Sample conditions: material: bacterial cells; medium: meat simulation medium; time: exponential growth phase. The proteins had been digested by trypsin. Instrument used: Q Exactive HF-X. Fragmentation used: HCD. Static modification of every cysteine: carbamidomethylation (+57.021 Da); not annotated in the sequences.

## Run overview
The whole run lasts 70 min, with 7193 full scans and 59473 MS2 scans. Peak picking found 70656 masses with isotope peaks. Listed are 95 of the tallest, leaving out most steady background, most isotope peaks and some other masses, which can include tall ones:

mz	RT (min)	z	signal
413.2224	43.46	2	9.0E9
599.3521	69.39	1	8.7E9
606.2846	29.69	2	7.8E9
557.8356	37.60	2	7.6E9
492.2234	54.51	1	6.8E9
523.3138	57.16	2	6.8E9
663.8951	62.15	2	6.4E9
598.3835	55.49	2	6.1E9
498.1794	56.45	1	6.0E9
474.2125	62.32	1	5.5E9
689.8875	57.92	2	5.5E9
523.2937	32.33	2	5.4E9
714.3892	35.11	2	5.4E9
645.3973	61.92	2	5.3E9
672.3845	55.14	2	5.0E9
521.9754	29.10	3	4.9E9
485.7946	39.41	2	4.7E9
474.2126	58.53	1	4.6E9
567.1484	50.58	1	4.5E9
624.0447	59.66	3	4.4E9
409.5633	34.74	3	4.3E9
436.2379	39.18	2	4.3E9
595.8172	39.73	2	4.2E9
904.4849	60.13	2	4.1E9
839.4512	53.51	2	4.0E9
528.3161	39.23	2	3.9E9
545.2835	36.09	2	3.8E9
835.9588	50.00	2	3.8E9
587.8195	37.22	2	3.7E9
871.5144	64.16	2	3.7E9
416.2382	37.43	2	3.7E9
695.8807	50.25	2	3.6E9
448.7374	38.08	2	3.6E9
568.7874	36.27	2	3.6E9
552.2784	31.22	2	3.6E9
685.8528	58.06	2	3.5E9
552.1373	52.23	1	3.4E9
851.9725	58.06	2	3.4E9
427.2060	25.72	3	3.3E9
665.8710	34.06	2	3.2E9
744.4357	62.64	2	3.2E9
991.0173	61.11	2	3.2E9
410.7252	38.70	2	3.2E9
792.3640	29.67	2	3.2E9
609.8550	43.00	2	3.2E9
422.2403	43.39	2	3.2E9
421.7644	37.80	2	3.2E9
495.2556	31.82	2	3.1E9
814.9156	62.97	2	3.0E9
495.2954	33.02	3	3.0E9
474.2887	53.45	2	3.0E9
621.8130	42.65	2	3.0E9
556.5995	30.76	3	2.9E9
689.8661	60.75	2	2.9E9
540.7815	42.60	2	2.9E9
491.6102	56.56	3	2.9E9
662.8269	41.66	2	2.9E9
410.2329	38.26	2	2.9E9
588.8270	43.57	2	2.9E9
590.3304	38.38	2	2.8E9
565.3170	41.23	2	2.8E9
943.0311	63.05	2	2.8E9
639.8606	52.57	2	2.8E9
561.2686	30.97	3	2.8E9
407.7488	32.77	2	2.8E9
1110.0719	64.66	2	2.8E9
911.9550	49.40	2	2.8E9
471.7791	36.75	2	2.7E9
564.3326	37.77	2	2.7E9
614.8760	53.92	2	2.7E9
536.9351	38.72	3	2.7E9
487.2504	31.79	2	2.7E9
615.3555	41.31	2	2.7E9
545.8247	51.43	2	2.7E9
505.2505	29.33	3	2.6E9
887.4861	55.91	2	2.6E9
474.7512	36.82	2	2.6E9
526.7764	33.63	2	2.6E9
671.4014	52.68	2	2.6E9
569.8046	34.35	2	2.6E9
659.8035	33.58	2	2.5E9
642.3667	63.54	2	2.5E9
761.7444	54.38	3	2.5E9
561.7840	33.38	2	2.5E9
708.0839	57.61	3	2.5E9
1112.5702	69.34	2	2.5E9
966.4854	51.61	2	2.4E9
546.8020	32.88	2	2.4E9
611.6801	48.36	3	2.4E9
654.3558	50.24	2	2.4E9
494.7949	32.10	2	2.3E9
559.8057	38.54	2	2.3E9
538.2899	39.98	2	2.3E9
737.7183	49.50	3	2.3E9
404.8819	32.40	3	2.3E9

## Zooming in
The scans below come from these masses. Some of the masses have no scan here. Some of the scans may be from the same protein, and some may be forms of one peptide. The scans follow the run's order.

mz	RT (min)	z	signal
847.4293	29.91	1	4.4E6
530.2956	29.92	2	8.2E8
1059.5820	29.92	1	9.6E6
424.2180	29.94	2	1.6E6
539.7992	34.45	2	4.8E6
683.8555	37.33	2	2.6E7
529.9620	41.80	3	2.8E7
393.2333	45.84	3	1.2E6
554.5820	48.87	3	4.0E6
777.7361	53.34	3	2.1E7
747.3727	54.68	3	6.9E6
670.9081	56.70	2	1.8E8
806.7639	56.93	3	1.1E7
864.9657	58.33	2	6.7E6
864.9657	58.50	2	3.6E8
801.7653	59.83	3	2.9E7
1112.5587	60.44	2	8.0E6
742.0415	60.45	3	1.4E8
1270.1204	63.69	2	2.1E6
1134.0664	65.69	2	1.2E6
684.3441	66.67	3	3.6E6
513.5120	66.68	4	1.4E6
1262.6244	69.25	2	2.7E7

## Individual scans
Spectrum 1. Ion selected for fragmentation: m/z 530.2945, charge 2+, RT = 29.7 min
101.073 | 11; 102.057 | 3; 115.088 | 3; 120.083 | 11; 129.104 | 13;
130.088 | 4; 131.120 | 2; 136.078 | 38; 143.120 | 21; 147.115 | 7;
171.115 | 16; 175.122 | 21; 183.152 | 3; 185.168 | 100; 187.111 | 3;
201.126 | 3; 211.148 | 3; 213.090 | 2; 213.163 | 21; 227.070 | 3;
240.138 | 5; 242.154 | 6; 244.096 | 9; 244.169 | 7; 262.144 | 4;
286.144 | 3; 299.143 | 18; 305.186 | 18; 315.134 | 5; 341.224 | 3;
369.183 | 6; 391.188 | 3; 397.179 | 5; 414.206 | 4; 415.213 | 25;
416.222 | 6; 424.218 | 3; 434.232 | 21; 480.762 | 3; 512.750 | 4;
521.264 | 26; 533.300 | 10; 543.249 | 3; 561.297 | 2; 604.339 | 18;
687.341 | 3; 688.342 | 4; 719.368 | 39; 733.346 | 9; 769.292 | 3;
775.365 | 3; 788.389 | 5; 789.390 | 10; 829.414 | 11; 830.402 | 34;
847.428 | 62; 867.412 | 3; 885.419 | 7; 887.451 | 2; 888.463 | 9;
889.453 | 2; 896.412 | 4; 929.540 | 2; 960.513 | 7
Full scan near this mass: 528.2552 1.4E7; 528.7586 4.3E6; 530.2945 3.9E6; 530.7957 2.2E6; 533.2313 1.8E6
Peak identities: 147.12: y1 +K | 305.19: y3 +GT | 434.23: y4 +E | 533.30: y5 +V | 604.34: y6 +A | 719.37: y7 +D | 847.43: y8 +Q | 424.22: y8^2 | 960.51: y9 +I | 480.76: y9^2 | 213.16: b2 +VI | 341.22: b3 +Q | 129.10: y1-H2O | 130.09: y1-NH3 | 416.22: y4-H2O | 829.41: y8-H2O | 830.40: y8-NH3 | 415.21: y8-H2O^2 | 185.17: a2 | 143.12: AV-CO internal | 171.12: AV internal | 242.15: IQ internal | 244.10: QD internal | 286.14: DAV internal | 315.13: QDA internal | 414.21: QDAV internal | 101.07: imm Q | 102.06: imm E
Proposed sequence: VIQDAVEGTK, firm

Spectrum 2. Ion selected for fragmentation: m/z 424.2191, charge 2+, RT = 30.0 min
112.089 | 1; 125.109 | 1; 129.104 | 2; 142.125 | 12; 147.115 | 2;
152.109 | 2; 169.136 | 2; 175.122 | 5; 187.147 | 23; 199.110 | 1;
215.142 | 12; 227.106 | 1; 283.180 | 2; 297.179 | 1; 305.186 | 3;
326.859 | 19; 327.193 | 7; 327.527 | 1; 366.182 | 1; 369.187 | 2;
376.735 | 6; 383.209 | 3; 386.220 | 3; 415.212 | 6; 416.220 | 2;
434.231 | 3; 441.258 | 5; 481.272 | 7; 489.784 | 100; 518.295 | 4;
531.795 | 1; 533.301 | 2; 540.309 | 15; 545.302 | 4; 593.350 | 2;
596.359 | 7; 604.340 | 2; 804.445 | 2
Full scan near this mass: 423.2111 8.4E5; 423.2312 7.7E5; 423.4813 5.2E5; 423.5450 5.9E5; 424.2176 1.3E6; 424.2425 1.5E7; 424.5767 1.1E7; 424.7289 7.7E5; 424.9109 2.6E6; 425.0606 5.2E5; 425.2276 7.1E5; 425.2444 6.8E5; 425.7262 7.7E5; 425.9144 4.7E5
Compared with scan 1, this peptide measures about 212.15 Da lighter. The two peak together, so the shorter may have broken off the longer in the ion source. Shared peaks include scan 1's y1, y3, y4, y5 and y6.
Peak identities: 147.12: y1 +K | 305.19: y3 +GT | 434.23: y4 +E | 533.30: y5 +V | 604.34: y6 +A | 129.10: y1-H2O | 416.22: y4-H2O | 415.21: parent-H2O^2
Proposed sequence: QDAVEGTK, good

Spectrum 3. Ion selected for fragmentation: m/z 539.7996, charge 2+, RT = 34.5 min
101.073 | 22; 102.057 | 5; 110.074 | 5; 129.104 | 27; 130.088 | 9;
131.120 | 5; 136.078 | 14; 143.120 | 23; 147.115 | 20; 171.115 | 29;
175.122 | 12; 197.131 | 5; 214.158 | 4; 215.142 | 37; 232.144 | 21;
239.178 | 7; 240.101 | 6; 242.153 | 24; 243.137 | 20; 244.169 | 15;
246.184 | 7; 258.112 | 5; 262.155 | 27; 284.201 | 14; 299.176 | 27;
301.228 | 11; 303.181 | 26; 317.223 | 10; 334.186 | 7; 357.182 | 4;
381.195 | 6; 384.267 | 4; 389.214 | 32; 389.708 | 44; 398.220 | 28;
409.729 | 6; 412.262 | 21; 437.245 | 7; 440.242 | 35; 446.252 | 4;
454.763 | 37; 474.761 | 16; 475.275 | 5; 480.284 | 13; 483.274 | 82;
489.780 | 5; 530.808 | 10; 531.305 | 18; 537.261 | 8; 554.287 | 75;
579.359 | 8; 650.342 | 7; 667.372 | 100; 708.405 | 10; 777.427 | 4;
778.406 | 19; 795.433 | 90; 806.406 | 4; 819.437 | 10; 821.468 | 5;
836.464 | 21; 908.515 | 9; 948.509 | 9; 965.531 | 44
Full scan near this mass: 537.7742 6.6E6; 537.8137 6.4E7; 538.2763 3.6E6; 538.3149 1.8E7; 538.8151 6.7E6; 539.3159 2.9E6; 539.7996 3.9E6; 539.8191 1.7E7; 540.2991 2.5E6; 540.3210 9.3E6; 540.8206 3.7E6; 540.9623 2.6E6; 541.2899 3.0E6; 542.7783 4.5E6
Peak identities: 147.12: y1 +K | 246.18: y2 +V | 317.22: y3 +A | 480.28: y4 +Y | 579.36: y5 +V | 708.41: y6 +E | 836.46: y7 +Q | 243.14: b2 +IE | 129.10: y1-H2O | 130.09: y1-NH3 | 819.44: y7-NH3 | 409.73: y7-H2O^2 | 215.14: a2 | 101.07: imm Q | 102.06: imm E | 136.08: imm Y
Proposed sequence: IEQEVYAVK, firm
Apparently also in the isolation window: IGIQLNHAGR, 2+, precursor 539.82. Ions: 171.12: b2 | 175.12: y1 | 232.14: y2 | 284.20: b3 | 303.18: y3 | 412.26: b4 | 440.24: y4 | 554.29: y5 | 667.37: y6 | 795.43: y7 | 908.52: y8

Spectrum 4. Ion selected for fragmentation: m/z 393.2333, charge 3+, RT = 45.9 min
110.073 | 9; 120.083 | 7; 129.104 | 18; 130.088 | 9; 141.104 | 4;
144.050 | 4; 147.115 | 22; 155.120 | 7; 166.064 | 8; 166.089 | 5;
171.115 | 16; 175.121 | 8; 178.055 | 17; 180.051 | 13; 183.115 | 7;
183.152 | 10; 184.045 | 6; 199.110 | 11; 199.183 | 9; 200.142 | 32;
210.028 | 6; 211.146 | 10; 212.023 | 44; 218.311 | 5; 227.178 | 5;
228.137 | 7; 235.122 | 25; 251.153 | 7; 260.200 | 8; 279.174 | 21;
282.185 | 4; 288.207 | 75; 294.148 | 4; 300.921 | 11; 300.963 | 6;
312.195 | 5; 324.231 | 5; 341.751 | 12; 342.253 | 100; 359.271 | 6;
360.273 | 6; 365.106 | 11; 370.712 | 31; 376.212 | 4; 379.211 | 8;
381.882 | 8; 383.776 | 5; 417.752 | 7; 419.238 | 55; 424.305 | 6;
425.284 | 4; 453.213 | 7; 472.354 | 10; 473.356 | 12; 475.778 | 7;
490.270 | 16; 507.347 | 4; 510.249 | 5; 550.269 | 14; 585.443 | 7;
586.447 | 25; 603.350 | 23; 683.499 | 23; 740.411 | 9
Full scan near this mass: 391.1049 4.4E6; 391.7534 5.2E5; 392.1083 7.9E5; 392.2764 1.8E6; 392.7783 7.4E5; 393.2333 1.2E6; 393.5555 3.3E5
Peak identities: 175.12: y1 +R | 288.21: y2 +I | 490.27: y4 +SD | 603.35: y5 +L | 740.41: y6 +H | 370.71: y6^2 | 419.24: y7^2 +P | 475.78: y8^2 +I | 228.14: b2 +NL | 200.14: a2 | 324.23: LIP internal | 453.21: HLSD internal | 550.27: PHLSD internal | 110.07: imm H
Proposed sequence: NLIPHLSDIR, firm
Apparently also in the isolation window: TPLIVLK, 2+, precursor 392.28. Ions: 147.12: y1 | 199.11: b2 | 260.20: y2 | 312.20: b3 | 359.27: y3 | 425.28: b4 | 472.35: y4 | 585.44: y5

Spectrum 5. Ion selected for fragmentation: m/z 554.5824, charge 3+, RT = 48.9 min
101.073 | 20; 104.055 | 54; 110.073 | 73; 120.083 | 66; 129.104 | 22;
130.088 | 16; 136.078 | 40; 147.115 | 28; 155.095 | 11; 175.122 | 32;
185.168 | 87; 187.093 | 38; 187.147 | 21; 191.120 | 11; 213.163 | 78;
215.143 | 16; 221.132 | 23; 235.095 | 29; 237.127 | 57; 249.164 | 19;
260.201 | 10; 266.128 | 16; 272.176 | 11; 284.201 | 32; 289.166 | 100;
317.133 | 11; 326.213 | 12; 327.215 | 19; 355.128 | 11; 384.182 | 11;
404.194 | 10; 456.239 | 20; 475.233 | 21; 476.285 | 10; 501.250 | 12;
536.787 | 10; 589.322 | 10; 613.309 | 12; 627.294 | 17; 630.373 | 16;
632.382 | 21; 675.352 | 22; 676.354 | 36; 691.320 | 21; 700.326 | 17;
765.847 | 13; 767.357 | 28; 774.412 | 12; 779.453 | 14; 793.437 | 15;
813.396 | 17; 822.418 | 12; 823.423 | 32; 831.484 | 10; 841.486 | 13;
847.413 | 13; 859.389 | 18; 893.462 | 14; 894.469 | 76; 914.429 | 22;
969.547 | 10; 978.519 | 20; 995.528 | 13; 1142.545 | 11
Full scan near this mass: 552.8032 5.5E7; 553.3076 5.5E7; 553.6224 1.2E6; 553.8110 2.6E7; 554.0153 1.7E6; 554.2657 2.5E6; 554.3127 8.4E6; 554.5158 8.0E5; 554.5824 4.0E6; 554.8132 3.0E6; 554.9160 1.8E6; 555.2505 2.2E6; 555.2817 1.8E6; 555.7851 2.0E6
Peak identities: 175.12: y1 +R | 501.25: y3 +YY | 767.36: y5 +HE | 384.18: y5^2 | 914.43: y6 +F | 1142.55: y8 +DL | 700.33: y10^2 +EQ | 765.85: y11^2 +M | 627.29: y9-NH3^2 | 691.32: y10-H2O^2 | 235.10: a2 | 101.07: imm Q | 104.06: imm M | 110.07: imm H | 120.08: imm F | 136.08: imm Y
Proposed sequence: MMEQDLFHEYYR, firm
Apparently also in the isolation window: LTDFGVTLSR, 2+, precursor 554.81. Ions: 215.14: b2 | 476.29: y4 | 632.38: y6 | 779.45: y7 | 995.53: y9

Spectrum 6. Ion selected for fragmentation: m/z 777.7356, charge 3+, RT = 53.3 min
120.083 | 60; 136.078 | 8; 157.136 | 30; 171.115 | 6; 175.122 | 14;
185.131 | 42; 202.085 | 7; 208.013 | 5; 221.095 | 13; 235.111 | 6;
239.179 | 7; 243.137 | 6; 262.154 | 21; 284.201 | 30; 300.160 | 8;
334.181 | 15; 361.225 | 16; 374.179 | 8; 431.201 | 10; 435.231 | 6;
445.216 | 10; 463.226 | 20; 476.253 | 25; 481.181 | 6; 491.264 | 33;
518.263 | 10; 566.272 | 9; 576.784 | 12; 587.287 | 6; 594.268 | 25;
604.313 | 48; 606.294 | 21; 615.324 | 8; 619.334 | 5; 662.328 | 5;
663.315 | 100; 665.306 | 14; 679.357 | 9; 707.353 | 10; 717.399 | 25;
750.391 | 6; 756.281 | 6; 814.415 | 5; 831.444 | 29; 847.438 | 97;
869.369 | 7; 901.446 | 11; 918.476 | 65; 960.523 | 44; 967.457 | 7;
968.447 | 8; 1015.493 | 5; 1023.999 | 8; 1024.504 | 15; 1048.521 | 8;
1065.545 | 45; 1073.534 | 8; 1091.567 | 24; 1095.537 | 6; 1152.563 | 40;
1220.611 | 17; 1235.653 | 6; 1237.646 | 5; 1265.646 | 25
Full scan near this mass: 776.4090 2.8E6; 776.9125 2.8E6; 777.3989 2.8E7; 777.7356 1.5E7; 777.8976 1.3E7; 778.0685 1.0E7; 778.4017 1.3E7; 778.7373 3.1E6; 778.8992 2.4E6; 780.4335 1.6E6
Peak identities: no assignments
Proposed sequence: no reliable match

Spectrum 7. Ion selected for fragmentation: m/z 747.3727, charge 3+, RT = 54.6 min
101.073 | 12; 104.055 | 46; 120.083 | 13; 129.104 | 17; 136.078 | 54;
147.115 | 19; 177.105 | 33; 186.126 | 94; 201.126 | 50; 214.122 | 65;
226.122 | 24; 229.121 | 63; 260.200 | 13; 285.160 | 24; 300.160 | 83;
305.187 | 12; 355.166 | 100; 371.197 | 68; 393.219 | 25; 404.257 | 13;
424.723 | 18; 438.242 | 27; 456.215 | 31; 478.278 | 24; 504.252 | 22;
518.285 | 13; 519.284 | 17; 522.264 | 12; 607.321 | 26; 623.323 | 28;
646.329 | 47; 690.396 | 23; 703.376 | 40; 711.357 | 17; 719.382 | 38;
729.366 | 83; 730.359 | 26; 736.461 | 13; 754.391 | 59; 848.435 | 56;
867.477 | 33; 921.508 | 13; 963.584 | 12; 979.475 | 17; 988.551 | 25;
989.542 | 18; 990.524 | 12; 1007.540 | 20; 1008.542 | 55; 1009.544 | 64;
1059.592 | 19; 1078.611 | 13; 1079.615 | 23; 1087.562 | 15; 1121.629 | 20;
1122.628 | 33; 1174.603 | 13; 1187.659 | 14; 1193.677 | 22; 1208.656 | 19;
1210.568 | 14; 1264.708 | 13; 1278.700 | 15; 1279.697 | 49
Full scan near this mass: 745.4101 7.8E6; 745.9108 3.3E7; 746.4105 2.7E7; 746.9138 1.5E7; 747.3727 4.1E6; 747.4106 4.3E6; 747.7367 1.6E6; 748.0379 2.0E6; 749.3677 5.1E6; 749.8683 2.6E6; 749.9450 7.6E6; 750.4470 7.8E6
Peak identities: 147.12: y1 +K | 260.20: y2 +L | 478.28: y4 +AM(ox) | 607.32: y5 +E | 754.39: y6 +F | 867.48: y7 +L | 1087.56: y9 +GY | 1174.60: y10 +S | 201.13: b2 +SI | 623.32: b6 | 848.44: b9 +PGA | 424.72: b9^2 | 979.48: b10 +M | 1210.57: b13 +SSG | 129.10: y1-H2O | 690.40: y6-CH4SO | 226.12: PGA internal | 104.06: imm M | 120.08: imm F | 136.08: imm Y
Proposed sequence: SIGHIDPGAMSSGYLFEAM(ox)LK, firm

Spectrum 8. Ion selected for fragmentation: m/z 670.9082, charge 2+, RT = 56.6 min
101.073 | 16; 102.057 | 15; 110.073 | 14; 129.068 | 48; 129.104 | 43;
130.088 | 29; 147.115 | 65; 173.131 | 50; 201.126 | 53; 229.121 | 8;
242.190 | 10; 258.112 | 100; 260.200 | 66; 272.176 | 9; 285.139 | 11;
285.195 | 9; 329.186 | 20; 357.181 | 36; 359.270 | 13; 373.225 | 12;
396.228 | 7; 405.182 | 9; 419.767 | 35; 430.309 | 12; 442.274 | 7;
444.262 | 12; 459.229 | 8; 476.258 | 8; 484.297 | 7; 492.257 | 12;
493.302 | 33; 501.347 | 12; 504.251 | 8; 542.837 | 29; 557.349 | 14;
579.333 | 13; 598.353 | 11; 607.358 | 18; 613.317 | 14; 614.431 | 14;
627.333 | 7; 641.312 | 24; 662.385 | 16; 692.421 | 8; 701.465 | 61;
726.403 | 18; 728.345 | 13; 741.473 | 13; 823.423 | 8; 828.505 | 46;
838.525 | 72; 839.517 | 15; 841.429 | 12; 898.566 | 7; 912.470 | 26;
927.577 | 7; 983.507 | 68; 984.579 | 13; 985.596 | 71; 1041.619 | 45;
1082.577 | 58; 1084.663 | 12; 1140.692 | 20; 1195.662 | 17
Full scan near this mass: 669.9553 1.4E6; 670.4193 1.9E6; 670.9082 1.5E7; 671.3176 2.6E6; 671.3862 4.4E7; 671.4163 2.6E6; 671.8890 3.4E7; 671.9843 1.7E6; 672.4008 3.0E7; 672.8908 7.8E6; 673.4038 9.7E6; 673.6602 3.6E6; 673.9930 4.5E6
Peak identities: 272.18: y2 +PR | 373.23: y3 +T | 444.26: y4 +A | 557.35: y5 +L | 741.47: y7 +AL | 828.51: y8 +S | 927.58: y9 +V | 1041.62: y11 +GG | 1140.69: y12 +V | 201.13: b2 +SI | 396.23: b5-H2O | 173.13: a2
Proposed sequence: SIVGGVSALLATPR, firm

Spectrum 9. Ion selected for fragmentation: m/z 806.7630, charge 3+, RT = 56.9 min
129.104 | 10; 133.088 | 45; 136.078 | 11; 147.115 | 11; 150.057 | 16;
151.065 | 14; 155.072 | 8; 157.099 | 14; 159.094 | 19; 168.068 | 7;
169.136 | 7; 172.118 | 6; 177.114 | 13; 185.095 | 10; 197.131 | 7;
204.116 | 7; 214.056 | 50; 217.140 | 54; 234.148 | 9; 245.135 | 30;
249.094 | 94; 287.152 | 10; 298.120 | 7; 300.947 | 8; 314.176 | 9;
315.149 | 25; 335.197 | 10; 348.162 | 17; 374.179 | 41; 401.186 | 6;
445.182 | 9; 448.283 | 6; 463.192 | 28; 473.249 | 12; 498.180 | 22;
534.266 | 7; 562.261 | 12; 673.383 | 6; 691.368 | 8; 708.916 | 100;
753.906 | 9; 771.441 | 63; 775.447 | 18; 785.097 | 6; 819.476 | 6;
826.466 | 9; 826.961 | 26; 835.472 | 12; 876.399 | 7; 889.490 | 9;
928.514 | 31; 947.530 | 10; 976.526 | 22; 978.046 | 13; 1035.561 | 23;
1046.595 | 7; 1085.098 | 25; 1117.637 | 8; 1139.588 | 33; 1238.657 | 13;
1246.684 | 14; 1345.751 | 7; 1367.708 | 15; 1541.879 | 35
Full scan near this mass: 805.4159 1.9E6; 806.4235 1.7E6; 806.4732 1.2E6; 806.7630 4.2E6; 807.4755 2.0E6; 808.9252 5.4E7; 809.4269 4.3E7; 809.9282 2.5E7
Peak identities: 147.12: y1 +K | 234.15: y2 +S | 335.20: y3 +T | 448.28: y4 +L | 691.37: y6 +NE | 819.48: y7 +K | 947.53: y8 +Q | 1046.60: y9 +V | 1117.64: y10 +A | 1246.68: y11 +E | 1345.75: y12 +V | 673.38: y12^2 | 1541.88: y14 +PV | 771.44: y14^2 | 835.47: y15^2 +Q | 928.51: y16^2 +W | 978.05: y17^2 +V | 1035.56: y18^2 +D | 1085.10: y19^2 +V | 249.09: b2 +TM(ox) | 348.16: b3 +V | 463.19: b4 +D | 562.26: b5 +V | 876.40: b7 +WQ | 129.10: y1-H2O | 826.47: y15-H2O^2 | 826.96: y15-NH3^2 | 185.10: b2-CH4SO | 445.18: b4-H2O | 534.27: a5 | 785.10: parent-CH4SO^3 | 169.14: PV-CO internal | 197.13: PV internal | 287.15: WQ-CO internal | 314.18: VDV internal | 315.15: WQ internal | 401.19: DVW internal
Proposed sequence: TM(ox)VDVWQPVVEAVQKNELTSK selected as M+1, firm

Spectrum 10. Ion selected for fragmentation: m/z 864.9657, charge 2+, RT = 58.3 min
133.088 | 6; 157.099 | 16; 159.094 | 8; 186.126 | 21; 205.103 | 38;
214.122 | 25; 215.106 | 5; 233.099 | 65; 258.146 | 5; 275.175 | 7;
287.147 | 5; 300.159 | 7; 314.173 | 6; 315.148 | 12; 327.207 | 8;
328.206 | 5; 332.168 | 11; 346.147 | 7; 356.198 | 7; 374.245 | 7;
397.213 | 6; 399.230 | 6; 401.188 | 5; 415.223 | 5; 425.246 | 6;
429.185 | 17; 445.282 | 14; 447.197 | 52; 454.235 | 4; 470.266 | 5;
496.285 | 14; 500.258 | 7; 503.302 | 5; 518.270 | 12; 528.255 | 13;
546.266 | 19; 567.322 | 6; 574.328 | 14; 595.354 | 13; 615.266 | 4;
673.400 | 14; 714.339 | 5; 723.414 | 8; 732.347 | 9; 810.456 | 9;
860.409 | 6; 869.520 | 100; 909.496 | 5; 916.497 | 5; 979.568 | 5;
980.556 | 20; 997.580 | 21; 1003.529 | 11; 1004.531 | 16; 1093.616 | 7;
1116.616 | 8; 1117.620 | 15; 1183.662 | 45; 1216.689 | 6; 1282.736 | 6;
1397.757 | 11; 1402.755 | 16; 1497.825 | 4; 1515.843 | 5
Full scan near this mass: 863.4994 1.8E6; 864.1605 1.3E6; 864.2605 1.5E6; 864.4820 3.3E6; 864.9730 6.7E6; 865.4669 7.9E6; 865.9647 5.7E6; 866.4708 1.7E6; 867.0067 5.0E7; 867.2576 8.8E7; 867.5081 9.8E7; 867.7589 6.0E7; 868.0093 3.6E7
Peak identities: 275.18: y2 +QK | 374.25: y3 +V | 445.28: y4 +A | 574.33: y5 +E | 673.40: y6 +V | 869.52: y8 +PV | 997.58: y9 +Q | 1183.66: y10 +W | 1282.74: y11 +V | 1397.76: y12 +D | 233.10: b2 +TM | 332.17: b3 +V | 447.20: b4 +D | 546.27: b5 +V | 732.35: b6 +W | 860.41: b7 +Q | 258.15: y2-NH3 | 979.57: y9-H2O | 980.56: y9-NH3 | 429.19: b4-H2O | 528.26: b5-H2O | 714.34: b6-H2O | 205.10: a2 | 518.27: a5 | 215.11: VD internal | 300.16: VEA internal | 314.17: VDV internal | 315.15: WQ internal | 346.15: MVD internal | 399.23: VVEA internal | 401.19: DVW internal | 425.25: PVVE internal | 496.29: PVVEA internal | 500.26: VDVW internal | 595.35: PVVEAV internal | 159.09: imm W
Proposed sequence: TMVDVWQPVVEAVQK, firm
Apparently also in the isolation window: NVIGEVLSNEGLSQLR, 2+, precursor 864.48. Ions: 214.12: b2 | 327.21: b3 | 503.30: y4 | 916.50: y8 | 1003.53: y9 | 1116.62: y10

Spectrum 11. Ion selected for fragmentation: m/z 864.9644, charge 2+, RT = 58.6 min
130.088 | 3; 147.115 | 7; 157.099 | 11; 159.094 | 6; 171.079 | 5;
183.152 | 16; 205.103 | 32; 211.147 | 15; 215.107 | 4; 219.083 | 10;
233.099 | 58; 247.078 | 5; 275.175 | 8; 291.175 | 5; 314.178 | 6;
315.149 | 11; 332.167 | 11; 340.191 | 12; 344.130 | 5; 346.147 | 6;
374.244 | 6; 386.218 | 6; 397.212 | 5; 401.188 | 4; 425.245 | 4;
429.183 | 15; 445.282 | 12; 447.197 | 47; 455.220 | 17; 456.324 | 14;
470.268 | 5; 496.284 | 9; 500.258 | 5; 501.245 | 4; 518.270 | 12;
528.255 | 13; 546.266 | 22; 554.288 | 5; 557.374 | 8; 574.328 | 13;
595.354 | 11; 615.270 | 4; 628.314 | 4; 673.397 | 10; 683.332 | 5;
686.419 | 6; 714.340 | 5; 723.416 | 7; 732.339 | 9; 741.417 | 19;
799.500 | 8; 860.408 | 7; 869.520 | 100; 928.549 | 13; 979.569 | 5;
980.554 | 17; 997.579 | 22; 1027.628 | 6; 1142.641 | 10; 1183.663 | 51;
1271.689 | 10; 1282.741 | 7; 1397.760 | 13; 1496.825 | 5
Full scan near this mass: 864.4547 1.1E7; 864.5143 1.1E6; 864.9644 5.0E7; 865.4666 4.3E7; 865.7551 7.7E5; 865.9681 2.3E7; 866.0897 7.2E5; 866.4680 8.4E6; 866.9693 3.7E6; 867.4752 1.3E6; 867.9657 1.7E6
The same precursor as scan 10 and at about the same time. Shared peaks include that scan's y4, y5, y6, y8, y9, y10, y11 and y12.
Peak identities: 147.12: y1 +K | 275.18: y2 +Q | 374.24: y3 +V | 445.28: y4 +A | 574.33: y5 +E | 673.40: y6 +V | 869.52: y8 +PV | 997.58: y9 +Q | 1183.66: y10 +W | 1282.74: y11 +V | 1397.76: y12 +D | 1496.83: y13 +V | 233.10: b2 +TM | 332.17: b3 +V | 447.20: b4 +D | 546.27: b5 +V | 860.41: b7 +WQ | 130.09: y1-NH3 | 979.57: y9-H2O | 980.55: y9-NH3 | 429.18: b4-H2O | 528.26: b5-H2O | 714.34: b6-H2O | 205.10: a2 | 518.27: a5 | 215.11: VD internal | 314.18: VDV internal | 315.15: WQ internal | 346.15: MVD internal | 401.19: DVW internal | 425.25: PVVE internal | 496.28: PVVEA internal | 500.26: VDVW internal | 595.35: PVVEAV internal | 159.09: imm W
Proposed sequence: TMVDVWQPVVEAVQK, firm
Apparently also in the isolation window: DMPLEDVEIETPLVK, 2+, precursor 864.45. Ions: 247.08: b2 | 344.13: b3 | 456.32: y4 | 557.37: y5 | 686.42: y6 | 799.50: y7 | 928.55: y8 | 1142.64: y10 | 1271.69: y11

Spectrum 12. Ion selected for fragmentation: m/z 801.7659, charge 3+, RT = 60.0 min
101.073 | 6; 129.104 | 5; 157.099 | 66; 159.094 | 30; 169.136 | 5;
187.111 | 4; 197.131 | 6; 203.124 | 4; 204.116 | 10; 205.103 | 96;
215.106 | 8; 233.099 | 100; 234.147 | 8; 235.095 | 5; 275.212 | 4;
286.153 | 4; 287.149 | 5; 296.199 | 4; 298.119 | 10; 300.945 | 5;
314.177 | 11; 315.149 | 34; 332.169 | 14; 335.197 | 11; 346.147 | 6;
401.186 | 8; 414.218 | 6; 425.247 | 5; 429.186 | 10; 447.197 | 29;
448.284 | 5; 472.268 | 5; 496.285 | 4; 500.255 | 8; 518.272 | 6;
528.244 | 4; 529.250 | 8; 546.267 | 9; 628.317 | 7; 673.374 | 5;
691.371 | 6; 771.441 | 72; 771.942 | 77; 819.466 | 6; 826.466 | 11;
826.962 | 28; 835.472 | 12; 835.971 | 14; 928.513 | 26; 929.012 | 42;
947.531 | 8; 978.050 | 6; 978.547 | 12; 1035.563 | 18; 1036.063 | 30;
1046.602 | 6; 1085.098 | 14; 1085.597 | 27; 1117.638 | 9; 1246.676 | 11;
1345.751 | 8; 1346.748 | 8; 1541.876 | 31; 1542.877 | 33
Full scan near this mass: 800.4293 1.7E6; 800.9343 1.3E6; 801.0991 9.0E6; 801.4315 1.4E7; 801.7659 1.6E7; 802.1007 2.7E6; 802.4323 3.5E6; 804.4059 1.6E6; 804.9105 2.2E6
Peak identities: 234.15: y2 +SK | 335.20: y3 +T | 448.28: y4 +L | 691.37: y6 +NE | 819.47: y7 +K | 947.53: y8 +Q | 1046.60: y9 +V | 1117.64: y10 +A | 1246.68: y11 +E | 1345.75: y12 +V | 673.37: y12^2 | 1541.88: y14 +PV | 771.44: y14^2 | 835.47: y15^2 +Q | 928.51: y16^2 +W | 978.05: y17^2 +V | 1035.56: y18^2 +D | 1085.10: y19^2 +V | 233.10: b2 +TM | 332.17: b3 +V | 447.20: b4 +D | 546.27: b5 +V | 129.10: y1-H2O | 826.47: y15-H2O^2 | 826.96: y15-NH3^2 | 429.19: b4-H2O | 205.10: a2 | 518.27: a5 | 169.14: PV-CO internal | 187.11: VD-CO internal | 197.13: PV internal | 215.11: VD internal | 296.20: PVV internal | 314.18: VDV internal | 315.15: WQ internal | 346.15: MVD internal | 401.19: DVW internal | 414.22: VWQ internal | 425.25: PVVE internal | 496.29: PVVEA internal | 500.26: VDVW internal | 529.25: DVWQ internal | 101.07: imm Q | 771.94: y14^2 M+1 | 835.97: y15^2 M+1 | 929.01: y16^2 M+1 | 978.55: y17^2 M+1 | 1036.06: y18^2 M+1 | 1085.60: y19^2 M+1 | 1346.75: y12 M+1 | 1542.88: y14 M+1
Proposed sequence: TMVDVWQPVVEAVQKNELTSK selected as M+2, firm

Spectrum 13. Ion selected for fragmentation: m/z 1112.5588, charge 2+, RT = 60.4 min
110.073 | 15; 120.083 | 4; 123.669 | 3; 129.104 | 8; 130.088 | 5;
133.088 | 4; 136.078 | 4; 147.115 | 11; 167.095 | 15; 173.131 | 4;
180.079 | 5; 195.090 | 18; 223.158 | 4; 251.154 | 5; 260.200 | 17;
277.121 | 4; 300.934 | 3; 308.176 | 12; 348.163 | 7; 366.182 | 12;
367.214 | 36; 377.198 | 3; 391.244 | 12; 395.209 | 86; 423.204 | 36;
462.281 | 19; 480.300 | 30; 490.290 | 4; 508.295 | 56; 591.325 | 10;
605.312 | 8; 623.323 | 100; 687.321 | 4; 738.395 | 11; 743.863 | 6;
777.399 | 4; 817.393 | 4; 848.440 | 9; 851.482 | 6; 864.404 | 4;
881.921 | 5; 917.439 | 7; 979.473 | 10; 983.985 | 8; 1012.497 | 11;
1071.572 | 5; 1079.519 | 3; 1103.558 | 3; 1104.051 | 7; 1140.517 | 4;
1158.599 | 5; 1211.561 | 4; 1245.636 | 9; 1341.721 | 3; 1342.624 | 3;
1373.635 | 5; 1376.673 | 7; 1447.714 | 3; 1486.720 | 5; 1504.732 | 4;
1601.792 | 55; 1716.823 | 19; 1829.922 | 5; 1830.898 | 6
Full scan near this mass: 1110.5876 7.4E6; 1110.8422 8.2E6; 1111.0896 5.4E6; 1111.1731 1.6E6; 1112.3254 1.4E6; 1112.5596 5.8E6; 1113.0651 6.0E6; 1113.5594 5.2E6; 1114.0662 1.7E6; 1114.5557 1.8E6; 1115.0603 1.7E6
Relative to scan 7, this peptide measures about 15.99 Da lighter. The peaks in common include scan 7's b6, b9, b10, y1 and y2. Moved by the same mass: that scan's y4 to 462.28, y5 to 591.33, y6 to 738.40, y7 to 851.48, y9 to 1071.57.
Peak identities: 147.12: y1 +K | 260.20: y2 +L | 391.24: y3 +M | 462.28: y4 +A | 591.33: y5 +E | 738.40: y6 +F | 851.48: y7 +L | 1071.57: y9 +GY | 1158.60: y10 +S | 1245.64: y11 +S | 1376.67: y12 +M | 1447.71: y13 +A | 1504.73: y14 +G | 1601.79: y15 +P | 1716.82: y16 +D | 983.99: y18^2 +HI | 1012.50: y19^2 +G | 395.21: b4 | 508.30: b5 +I | 623.32: b6 +D | 777.40: b8 +PG | 848.44: b9 +A | 979.47: b10 +M | 1373.64: b14 | 687.32: b14^2 | 1486.72: b15 +L | 743.86: b15^2 | 817.39: b16^2 +F | 881.92: b17^2 +E | 917.44: b18^2 +A | 129.10: y1-H2O | 130.09: y1-NH3 | 377.20: b4-H2O | 605.31: b6-H2O | 173.13: a2 | 367.21: a4 | 480.30: a5 | 1103.56: parent-H2O^2 | 1104.05: parent-NH3^2 | 167.10: GH-CO internal | 195.09: GH internal | 223.16: HI-CO internal | 251.15: HI internal | 277.12: FE internal | 308.18: IGH internal | 348.16: FEA internal | 366.18: HID internal | 423.20: GHID internal | 110.07: imm H | 120.08: imm F | 136.08: imm Y
Proposed sequence: SIGHIDPGAMSSGYLFEAMLK, firm

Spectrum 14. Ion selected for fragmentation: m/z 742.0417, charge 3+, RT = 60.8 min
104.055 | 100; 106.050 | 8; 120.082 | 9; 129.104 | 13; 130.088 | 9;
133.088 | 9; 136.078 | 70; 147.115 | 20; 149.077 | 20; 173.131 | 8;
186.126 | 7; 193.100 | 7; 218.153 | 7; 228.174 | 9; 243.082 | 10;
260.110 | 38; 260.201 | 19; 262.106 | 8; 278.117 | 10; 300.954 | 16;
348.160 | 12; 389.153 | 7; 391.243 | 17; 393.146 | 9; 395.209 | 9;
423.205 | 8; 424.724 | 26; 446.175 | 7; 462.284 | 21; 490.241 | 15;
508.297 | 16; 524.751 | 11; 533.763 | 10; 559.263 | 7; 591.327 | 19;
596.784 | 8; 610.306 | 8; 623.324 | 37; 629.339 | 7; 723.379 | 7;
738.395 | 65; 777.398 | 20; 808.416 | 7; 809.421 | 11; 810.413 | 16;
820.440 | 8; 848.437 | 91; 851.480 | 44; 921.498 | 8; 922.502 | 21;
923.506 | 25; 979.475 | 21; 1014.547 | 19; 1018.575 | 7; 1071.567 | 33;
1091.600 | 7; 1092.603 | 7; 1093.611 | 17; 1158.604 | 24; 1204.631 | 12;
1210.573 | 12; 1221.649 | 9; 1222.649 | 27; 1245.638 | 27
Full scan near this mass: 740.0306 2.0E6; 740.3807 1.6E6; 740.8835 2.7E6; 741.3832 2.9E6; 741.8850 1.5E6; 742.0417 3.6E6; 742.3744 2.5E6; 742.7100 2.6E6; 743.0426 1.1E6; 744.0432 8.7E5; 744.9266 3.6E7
The same neutral mass as scan 13, at another charge and at about the same time. The peaks in common include that scan's y3, y4, y5, y6, y7, y9, y10 and y11.
Peak identities: 147.12: y1 +K | 260.20: y2 +L | 391.24: y3 +M | 462.28: y4 +A | 591.33: y5 +E | 738.40: y6 +F | 851.48: y7 +L | 1014.55: y8 +Y | 1071.57: y9 +G | 1158.60: y10 +S | 1245.64: y11 +S | 395.21: b4 | 508.30: b5 +I | 623.32: b6 +D | 777.40: b8 +PG | 848.44: b9 +A | 424.72: b9^2 | 979.48: b10 +M | 490.24: b10^2 | 533.76: b11^2 +S | 1210.57: b13 +SG | 129.10: y1-H2O | 130.09: y1-NH3 | 524.75: b11-H2O^2 | 596.78: b13-H2O^2 | 173.13: a2 | 820.44: a9 | 260.11: GAM internal | 348.16: FEA internal | 423.21: GHID internal | 104.06: imm M | 120.08: imm F | 136.08: imm Y
Proposed sequence: SIGHIDPGAMSSGYLFEAMLK, firm

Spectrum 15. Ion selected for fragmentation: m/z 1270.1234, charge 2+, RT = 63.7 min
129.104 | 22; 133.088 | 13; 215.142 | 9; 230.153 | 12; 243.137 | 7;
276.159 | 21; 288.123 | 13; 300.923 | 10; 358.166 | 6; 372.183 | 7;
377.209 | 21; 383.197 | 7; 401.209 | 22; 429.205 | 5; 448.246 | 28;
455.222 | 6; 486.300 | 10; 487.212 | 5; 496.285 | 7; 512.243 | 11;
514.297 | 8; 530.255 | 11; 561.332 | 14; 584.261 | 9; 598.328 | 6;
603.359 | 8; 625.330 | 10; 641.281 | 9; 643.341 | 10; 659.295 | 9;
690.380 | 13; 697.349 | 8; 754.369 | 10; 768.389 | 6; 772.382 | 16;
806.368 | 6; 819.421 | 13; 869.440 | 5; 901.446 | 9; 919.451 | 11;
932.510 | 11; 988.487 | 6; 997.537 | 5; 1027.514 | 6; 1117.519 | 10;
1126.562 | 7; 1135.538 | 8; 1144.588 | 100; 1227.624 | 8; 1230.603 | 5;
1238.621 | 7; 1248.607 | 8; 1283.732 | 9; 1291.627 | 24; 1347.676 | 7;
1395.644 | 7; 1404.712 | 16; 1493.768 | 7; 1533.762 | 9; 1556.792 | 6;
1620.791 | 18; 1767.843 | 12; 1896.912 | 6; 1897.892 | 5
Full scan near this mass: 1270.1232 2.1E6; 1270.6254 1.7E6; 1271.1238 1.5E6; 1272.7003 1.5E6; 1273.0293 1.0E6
Peak identities: 276.16: y2 +KE | 377.21: y3 +T | 448.25: y4 +A | 561.33: y5 +L | 690.38: y6 +E | 819.42: y7 +E | 932.51: y8 +L | 1144.59: y10 +PD | 1291.63: y11 +M(ox) | 1404.71: y12 +L | 1533.76: y13 +E | 1620.79: y14 +S | 1896.91: y16 +EF | 215.14: b2 +LT | 401.21: b4 +AD | 514.30: b5 +L | 643.34: b6 +E | 772.38: b7 +E | 919.45: b8 +F | 1135.54: b10 +SE | 1248.61: b11 +L | 1395.64: b12 +M(ox) | 1227.62: y11-CH4SO | 1556.79: y14-CH4SO | 383.20: b4-H2O | 496.29: b5-H2O | 625.33: b6-H2O | 754.37: b7-H2O | 901.45: b8-H2O | 988.49: b9-H2O | 1117.52: b10-H2O | 1230.60: b11-H2O | 486.30: a5 | 230.15: TK internal | 243.14: LE internal | 288.12: TAD internal | 358.17: DLE internal | 372.18: LEE internal | 429.21: ADLE internal | 455.22: PDLE internal | 487.21: DLEE internal | 584.26: PDLEE internal | 697.35: PDLEEL internal
Proposed sequence: LTADLEEFSELM(ox)PDLEELATKE, firm

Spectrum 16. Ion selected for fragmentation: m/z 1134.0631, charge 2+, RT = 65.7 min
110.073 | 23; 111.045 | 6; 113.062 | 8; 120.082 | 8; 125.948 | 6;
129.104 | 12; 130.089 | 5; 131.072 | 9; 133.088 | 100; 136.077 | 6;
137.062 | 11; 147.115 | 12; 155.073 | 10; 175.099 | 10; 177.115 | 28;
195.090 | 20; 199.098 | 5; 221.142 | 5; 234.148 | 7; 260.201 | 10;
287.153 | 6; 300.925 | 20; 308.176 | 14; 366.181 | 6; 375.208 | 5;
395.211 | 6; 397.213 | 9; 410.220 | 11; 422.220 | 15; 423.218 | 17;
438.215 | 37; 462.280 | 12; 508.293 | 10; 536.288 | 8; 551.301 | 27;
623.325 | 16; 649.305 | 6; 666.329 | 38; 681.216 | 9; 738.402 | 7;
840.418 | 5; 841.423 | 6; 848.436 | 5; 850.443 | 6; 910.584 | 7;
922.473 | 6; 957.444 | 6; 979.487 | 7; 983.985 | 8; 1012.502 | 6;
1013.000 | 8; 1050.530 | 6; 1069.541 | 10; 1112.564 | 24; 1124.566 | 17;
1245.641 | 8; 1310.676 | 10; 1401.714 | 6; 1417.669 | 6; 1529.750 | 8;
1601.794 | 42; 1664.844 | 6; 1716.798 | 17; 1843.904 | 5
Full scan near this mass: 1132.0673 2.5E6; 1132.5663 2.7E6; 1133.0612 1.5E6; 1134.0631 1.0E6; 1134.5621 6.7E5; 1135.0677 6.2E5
Peak identities: 147.12: y1 +K | 260.20: y2 +L | 462.28: y4 +AM | 738.40: y6 +FE | 1245.64: y11 | 623.33: y11^2 | 1601.79: y15 | 983.99: y18^2 +HID | 1012.50: y19^2 +G | 438.22: b4 | 551.30: b5 +I | 666.33: b6 +D | 129.10: y1-H2O | 130.09: y1-NH3 | 410.22: a4 | 308.18: IGH internal | 366.18: HID internal | 110.07: imm H | 120.08: imm F | 136.08: imm Y | 1013.00: y19^2 M+1
Proposed sequence: (carb)-SIGHIDPGAMSSGYLFEAMLK, speculative

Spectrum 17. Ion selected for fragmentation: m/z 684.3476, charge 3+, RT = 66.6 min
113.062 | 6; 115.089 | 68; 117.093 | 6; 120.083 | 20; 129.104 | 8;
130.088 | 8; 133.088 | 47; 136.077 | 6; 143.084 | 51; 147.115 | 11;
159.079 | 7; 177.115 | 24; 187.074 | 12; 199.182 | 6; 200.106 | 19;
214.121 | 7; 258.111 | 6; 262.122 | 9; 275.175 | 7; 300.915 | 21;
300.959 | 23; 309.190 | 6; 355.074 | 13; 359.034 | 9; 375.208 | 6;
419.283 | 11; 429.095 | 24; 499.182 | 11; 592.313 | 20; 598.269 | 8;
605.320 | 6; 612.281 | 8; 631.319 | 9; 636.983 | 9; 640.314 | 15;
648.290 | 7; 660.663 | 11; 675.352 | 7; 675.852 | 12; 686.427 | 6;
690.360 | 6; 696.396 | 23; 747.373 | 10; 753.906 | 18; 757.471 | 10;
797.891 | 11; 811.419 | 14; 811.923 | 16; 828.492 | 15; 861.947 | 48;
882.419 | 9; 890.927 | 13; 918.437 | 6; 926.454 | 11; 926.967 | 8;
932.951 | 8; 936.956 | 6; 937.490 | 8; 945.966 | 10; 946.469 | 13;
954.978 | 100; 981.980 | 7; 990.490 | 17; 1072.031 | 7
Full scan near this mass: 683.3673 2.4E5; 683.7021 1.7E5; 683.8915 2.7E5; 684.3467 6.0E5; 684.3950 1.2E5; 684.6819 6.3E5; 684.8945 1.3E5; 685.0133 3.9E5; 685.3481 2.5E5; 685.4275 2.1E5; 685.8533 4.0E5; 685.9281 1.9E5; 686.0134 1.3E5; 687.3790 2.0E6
Peak identities: 147.12: y1 +K | 275.18: y2 +Q | 686.43: y7 | 757.47: y8 +A | 696.40: y14^2 | 753.91: y15^2 +D | 811.42: y16^2 +D | 861.95: y17^2 +T | 926.45: y18^2 +E | 954.98: y19^2 +G | 990.49: y20^2 +A | 660.66: y20^3 | 143.08: b2 +AA | 200.11: b3 +G | 129.10: y1-H2O | 130.09: y1-NH3 | 945.97: y19-H2O^2 | 946.47: y19-NH3^2 | 981.98: y20-NH3^2 | 115.09: a2 | 159.08: GE-CO internal | 187.07: GE internal | 258.11: AGE internal | 811.92: y16^2 M+1
Proposed sequence: AAGETDDLGELLAAGLAGIQK plus a calcium ion in place of two protons (+37.947 Da), site not determined, good

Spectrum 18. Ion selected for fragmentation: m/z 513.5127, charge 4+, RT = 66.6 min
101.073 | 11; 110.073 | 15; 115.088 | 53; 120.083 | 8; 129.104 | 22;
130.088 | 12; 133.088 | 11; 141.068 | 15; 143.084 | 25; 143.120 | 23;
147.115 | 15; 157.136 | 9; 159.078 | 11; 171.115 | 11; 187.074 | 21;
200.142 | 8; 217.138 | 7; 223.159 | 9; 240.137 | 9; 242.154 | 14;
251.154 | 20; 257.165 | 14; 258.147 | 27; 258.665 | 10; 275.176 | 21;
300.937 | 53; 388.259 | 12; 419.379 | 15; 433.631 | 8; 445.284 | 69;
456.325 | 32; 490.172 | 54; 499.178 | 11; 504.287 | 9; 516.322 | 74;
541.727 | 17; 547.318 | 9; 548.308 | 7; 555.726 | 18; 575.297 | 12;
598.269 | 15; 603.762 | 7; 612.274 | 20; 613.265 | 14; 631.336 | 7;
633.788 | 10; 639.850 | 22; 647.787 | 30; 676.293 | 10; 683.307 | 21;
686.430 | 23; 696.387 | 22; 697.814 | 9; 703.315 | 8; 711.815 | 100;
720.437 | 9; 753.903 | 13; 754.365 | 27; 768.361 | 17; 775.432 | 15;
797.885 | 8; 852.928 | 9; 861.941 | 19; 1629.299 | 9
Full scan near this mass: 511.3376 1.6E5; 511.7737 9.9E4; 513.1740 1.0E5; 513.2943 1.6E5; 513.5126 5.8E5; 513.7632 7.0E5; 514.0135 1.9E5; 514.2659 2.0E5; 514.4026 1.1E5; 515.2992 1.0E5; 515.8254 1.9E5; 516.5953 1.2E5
The same neutral mass as scan 17, at another charge and at about the same time. Shared peaks include scan 17's b2, y1, y2, y7, y14^2, y15^2 and y17^2.
Peak identities: 147.12: y1 +K | 275.18: y2 +Q | 388.26: y3 +I | 445.28: y4 +G | 516.32: y5 +A | 258.67: y5^2 | 686.43: y7 +GL | 639.85: y13^2 | 696.39: y14^2 +L | 753.90: y15^2 +D | 861.94: y17^2 +TD | 143.08: b2 +AA | 129.10: y1-H2O | 130.09: y1-NH3 | 257.17: y2-H2O | 258.15: y2-NH3 | 631.34: y13-NH3^2 | 115.09: a2 | 242.15: AGL internal | 101.07: imm Q
Proposed sequence: AAGETDDLGELLAAGLAGIQK with a calcium ion in place of two protons (+37.947 Da); the site is not settled, good

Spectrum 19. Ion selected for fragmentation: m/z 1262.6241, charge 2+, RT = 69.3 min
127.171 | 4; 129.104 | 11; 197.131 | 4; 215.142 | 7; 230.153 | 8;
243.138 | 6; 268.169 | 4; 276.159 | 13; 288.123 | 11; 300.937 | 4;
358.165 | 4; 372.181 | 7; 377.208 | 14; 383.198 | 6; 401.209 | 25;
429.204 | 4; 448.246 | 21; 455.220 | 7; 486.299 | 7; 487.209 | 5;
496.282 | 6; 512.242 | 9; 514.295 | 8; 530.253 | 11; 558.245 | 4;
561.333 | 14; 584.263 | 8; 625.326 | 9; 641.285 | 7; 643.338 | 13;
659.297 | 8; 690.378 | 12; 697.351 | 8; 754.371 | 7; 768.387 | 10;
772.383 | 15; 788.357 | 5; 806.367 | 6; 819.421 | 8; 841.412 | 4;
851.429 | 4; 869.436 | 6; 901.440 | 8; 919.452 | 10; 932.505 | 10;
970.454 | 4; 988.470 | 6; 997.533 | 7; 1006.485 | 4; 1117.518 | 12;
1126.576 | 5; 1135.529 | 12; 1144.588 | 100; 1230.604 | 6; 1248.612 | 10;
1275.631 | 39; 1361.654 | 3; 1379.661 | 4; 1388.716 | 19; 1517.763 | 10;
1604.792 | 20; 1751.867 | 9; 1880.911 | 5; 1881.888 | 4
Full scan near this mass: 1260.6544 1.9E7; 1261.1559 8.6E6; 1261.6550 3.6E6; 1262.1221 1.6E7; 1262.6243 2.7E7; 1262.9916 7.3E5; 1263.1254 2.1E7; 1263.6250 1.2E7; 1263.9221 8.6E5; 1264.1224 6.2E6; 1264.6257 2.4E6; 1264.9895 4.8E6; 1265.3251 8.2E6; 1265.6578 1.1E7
Peak identities: 276.16: y2 +KE | 377.21: y3 +T | 448.25: y4 +A | 561.33: y5 +L | 690.38: y6 +E | 819.42: y7 +E | 932.51: y8 +L | 1144.59: y10 +PD | 1275.63: y11 +M | 1388.72: y12 +L | 1517.76: y13 +E | 1604.79: y14 +S | 1751.87: y15 +F | 1880.91: y16 +E | 215.14: b2 +LT | 401.21: b4 +AD | 514.30: b5 +L | 643.34: b6 +E | 772.38: b7 +E | 919.45: b8 +F | 1006.49: b9 +S | 1135.53: b10 +E | 1248.61: b11 +L | 1379.66: b12 +M | 1126.58: y10-H2O | 197.13: b2-H2O | 268.17: b3-H2O | 383.20: b4-H2O | 496.28: b5-H2O | 625.33: b6-H2O | 754.37: b7-H2O | 901.44: b8-H2O | 988.47: b9-H2O | 1117.52: b10-H2O | 1230.60: b11-H2O | 1361.65: b12-H2O | 486.30: a5 | 230.15: TK internal | 243.14: LE internal | 288.12: TAD internal | 358.17: DLE internal | 372.18: LEE internal | 429.20: ADLE internal | 455.22: PDLE internal | 487.21: DLEE internal | 584.26: PDLEE internal | 697.35: PDLEEL internal
Proposed sequence: LTADLEEFSELMPDLEELATKE selected as M+1, firm

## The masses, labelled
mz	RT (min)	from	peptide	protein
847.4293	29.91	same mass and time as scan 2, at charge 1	QDAVEGTK	dhaL
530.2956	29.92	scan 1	VIQDAVEGTK	dhaL
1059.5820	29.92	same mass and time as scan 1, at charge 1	VIQDAVEGTK	dhaL
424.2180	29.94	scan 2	QDAVEGTK	dhaL
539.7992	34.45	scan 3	IEQEVYAVK	thrB
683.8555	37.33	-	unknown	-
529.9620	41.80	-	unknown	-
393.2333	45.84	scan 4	NLIPHLSDIR	thrB
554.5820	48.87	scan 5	MMEQDLFHEYYR	thrB
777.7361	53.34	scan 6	unknown	-
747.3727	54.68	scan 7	SIGHIDPGAMSSGYLFEAM(ox)LK	dhaL
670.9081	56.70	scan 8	SIVGGVSALLATPR	Gas vesicle protein (A0A7Z8G518)
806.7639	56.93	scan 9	TM(ox)VDVWQPVVEAVQKNELTSK selected as M+1	dhaL
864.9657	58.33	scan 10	TMVDVWQPVVEAVQK	dhaL
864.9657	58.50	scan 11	TMVDVWQPVVEAVQK	dhaL
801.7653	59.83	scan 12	TMVDVWQPVVEAVQKNELTSK selected as M+2	dhaL
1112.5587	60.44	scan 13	SIGHIDPGAMSSGYLFEAMLK	dhaL
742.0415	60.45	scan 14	SIGHIDPGAMSSGYLFEAMLK	dhaL
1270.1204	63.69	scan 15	LTADLEEFSELM(ox)PDLEELATKE	Gas vesicle protein (A0A7Z8G518)
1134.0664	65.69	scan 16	(carb)-SIGHIDPGAMSSGYLFEAMLK (only a guess)	dhaL, if the peptide is right
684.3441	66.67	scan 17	AAGETDDLGELLAAGLAGIQK with a calcium ion in place of two protons (+37.947 Da); the site is not settled	dhaL
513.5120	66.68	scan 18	AAGETDDLGELLAAGLAGIQK with a calcium ion in place of two protons (+37.947 Da) (unlocalised)	dhaL
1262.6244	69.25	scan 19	LTADLEEFSELMPDLEELATKE selected as M+1	Gas vesicle protein (A0A7Z8G518)

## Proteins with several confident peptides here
- Scans 1, 2, 7, 9, 10, 11, 12, 13, 14, 17 and 18: 6 peptides of phosphoenolpyruvate--glycerone phosphotransferase (dhaL, A0A2R8A430). These scans cover residues 92-112, 122-152 and 168-188 of its 193 residues. Scan 16 may belong here too.
- Scans 3, 4 and 5: 3 peptides of Homoserine kinase (thrB, A0AAW8RB43). These scans cover residues 139-147, 207-218 and 220-229 of its 288 residues.
- Scans 8, 15 and 19: 2 peptides of Gas vesicle protein (CKN69_08450, A0A7Z8G518). These scans cover residues 13-26 and 103-124 of its 124 residues.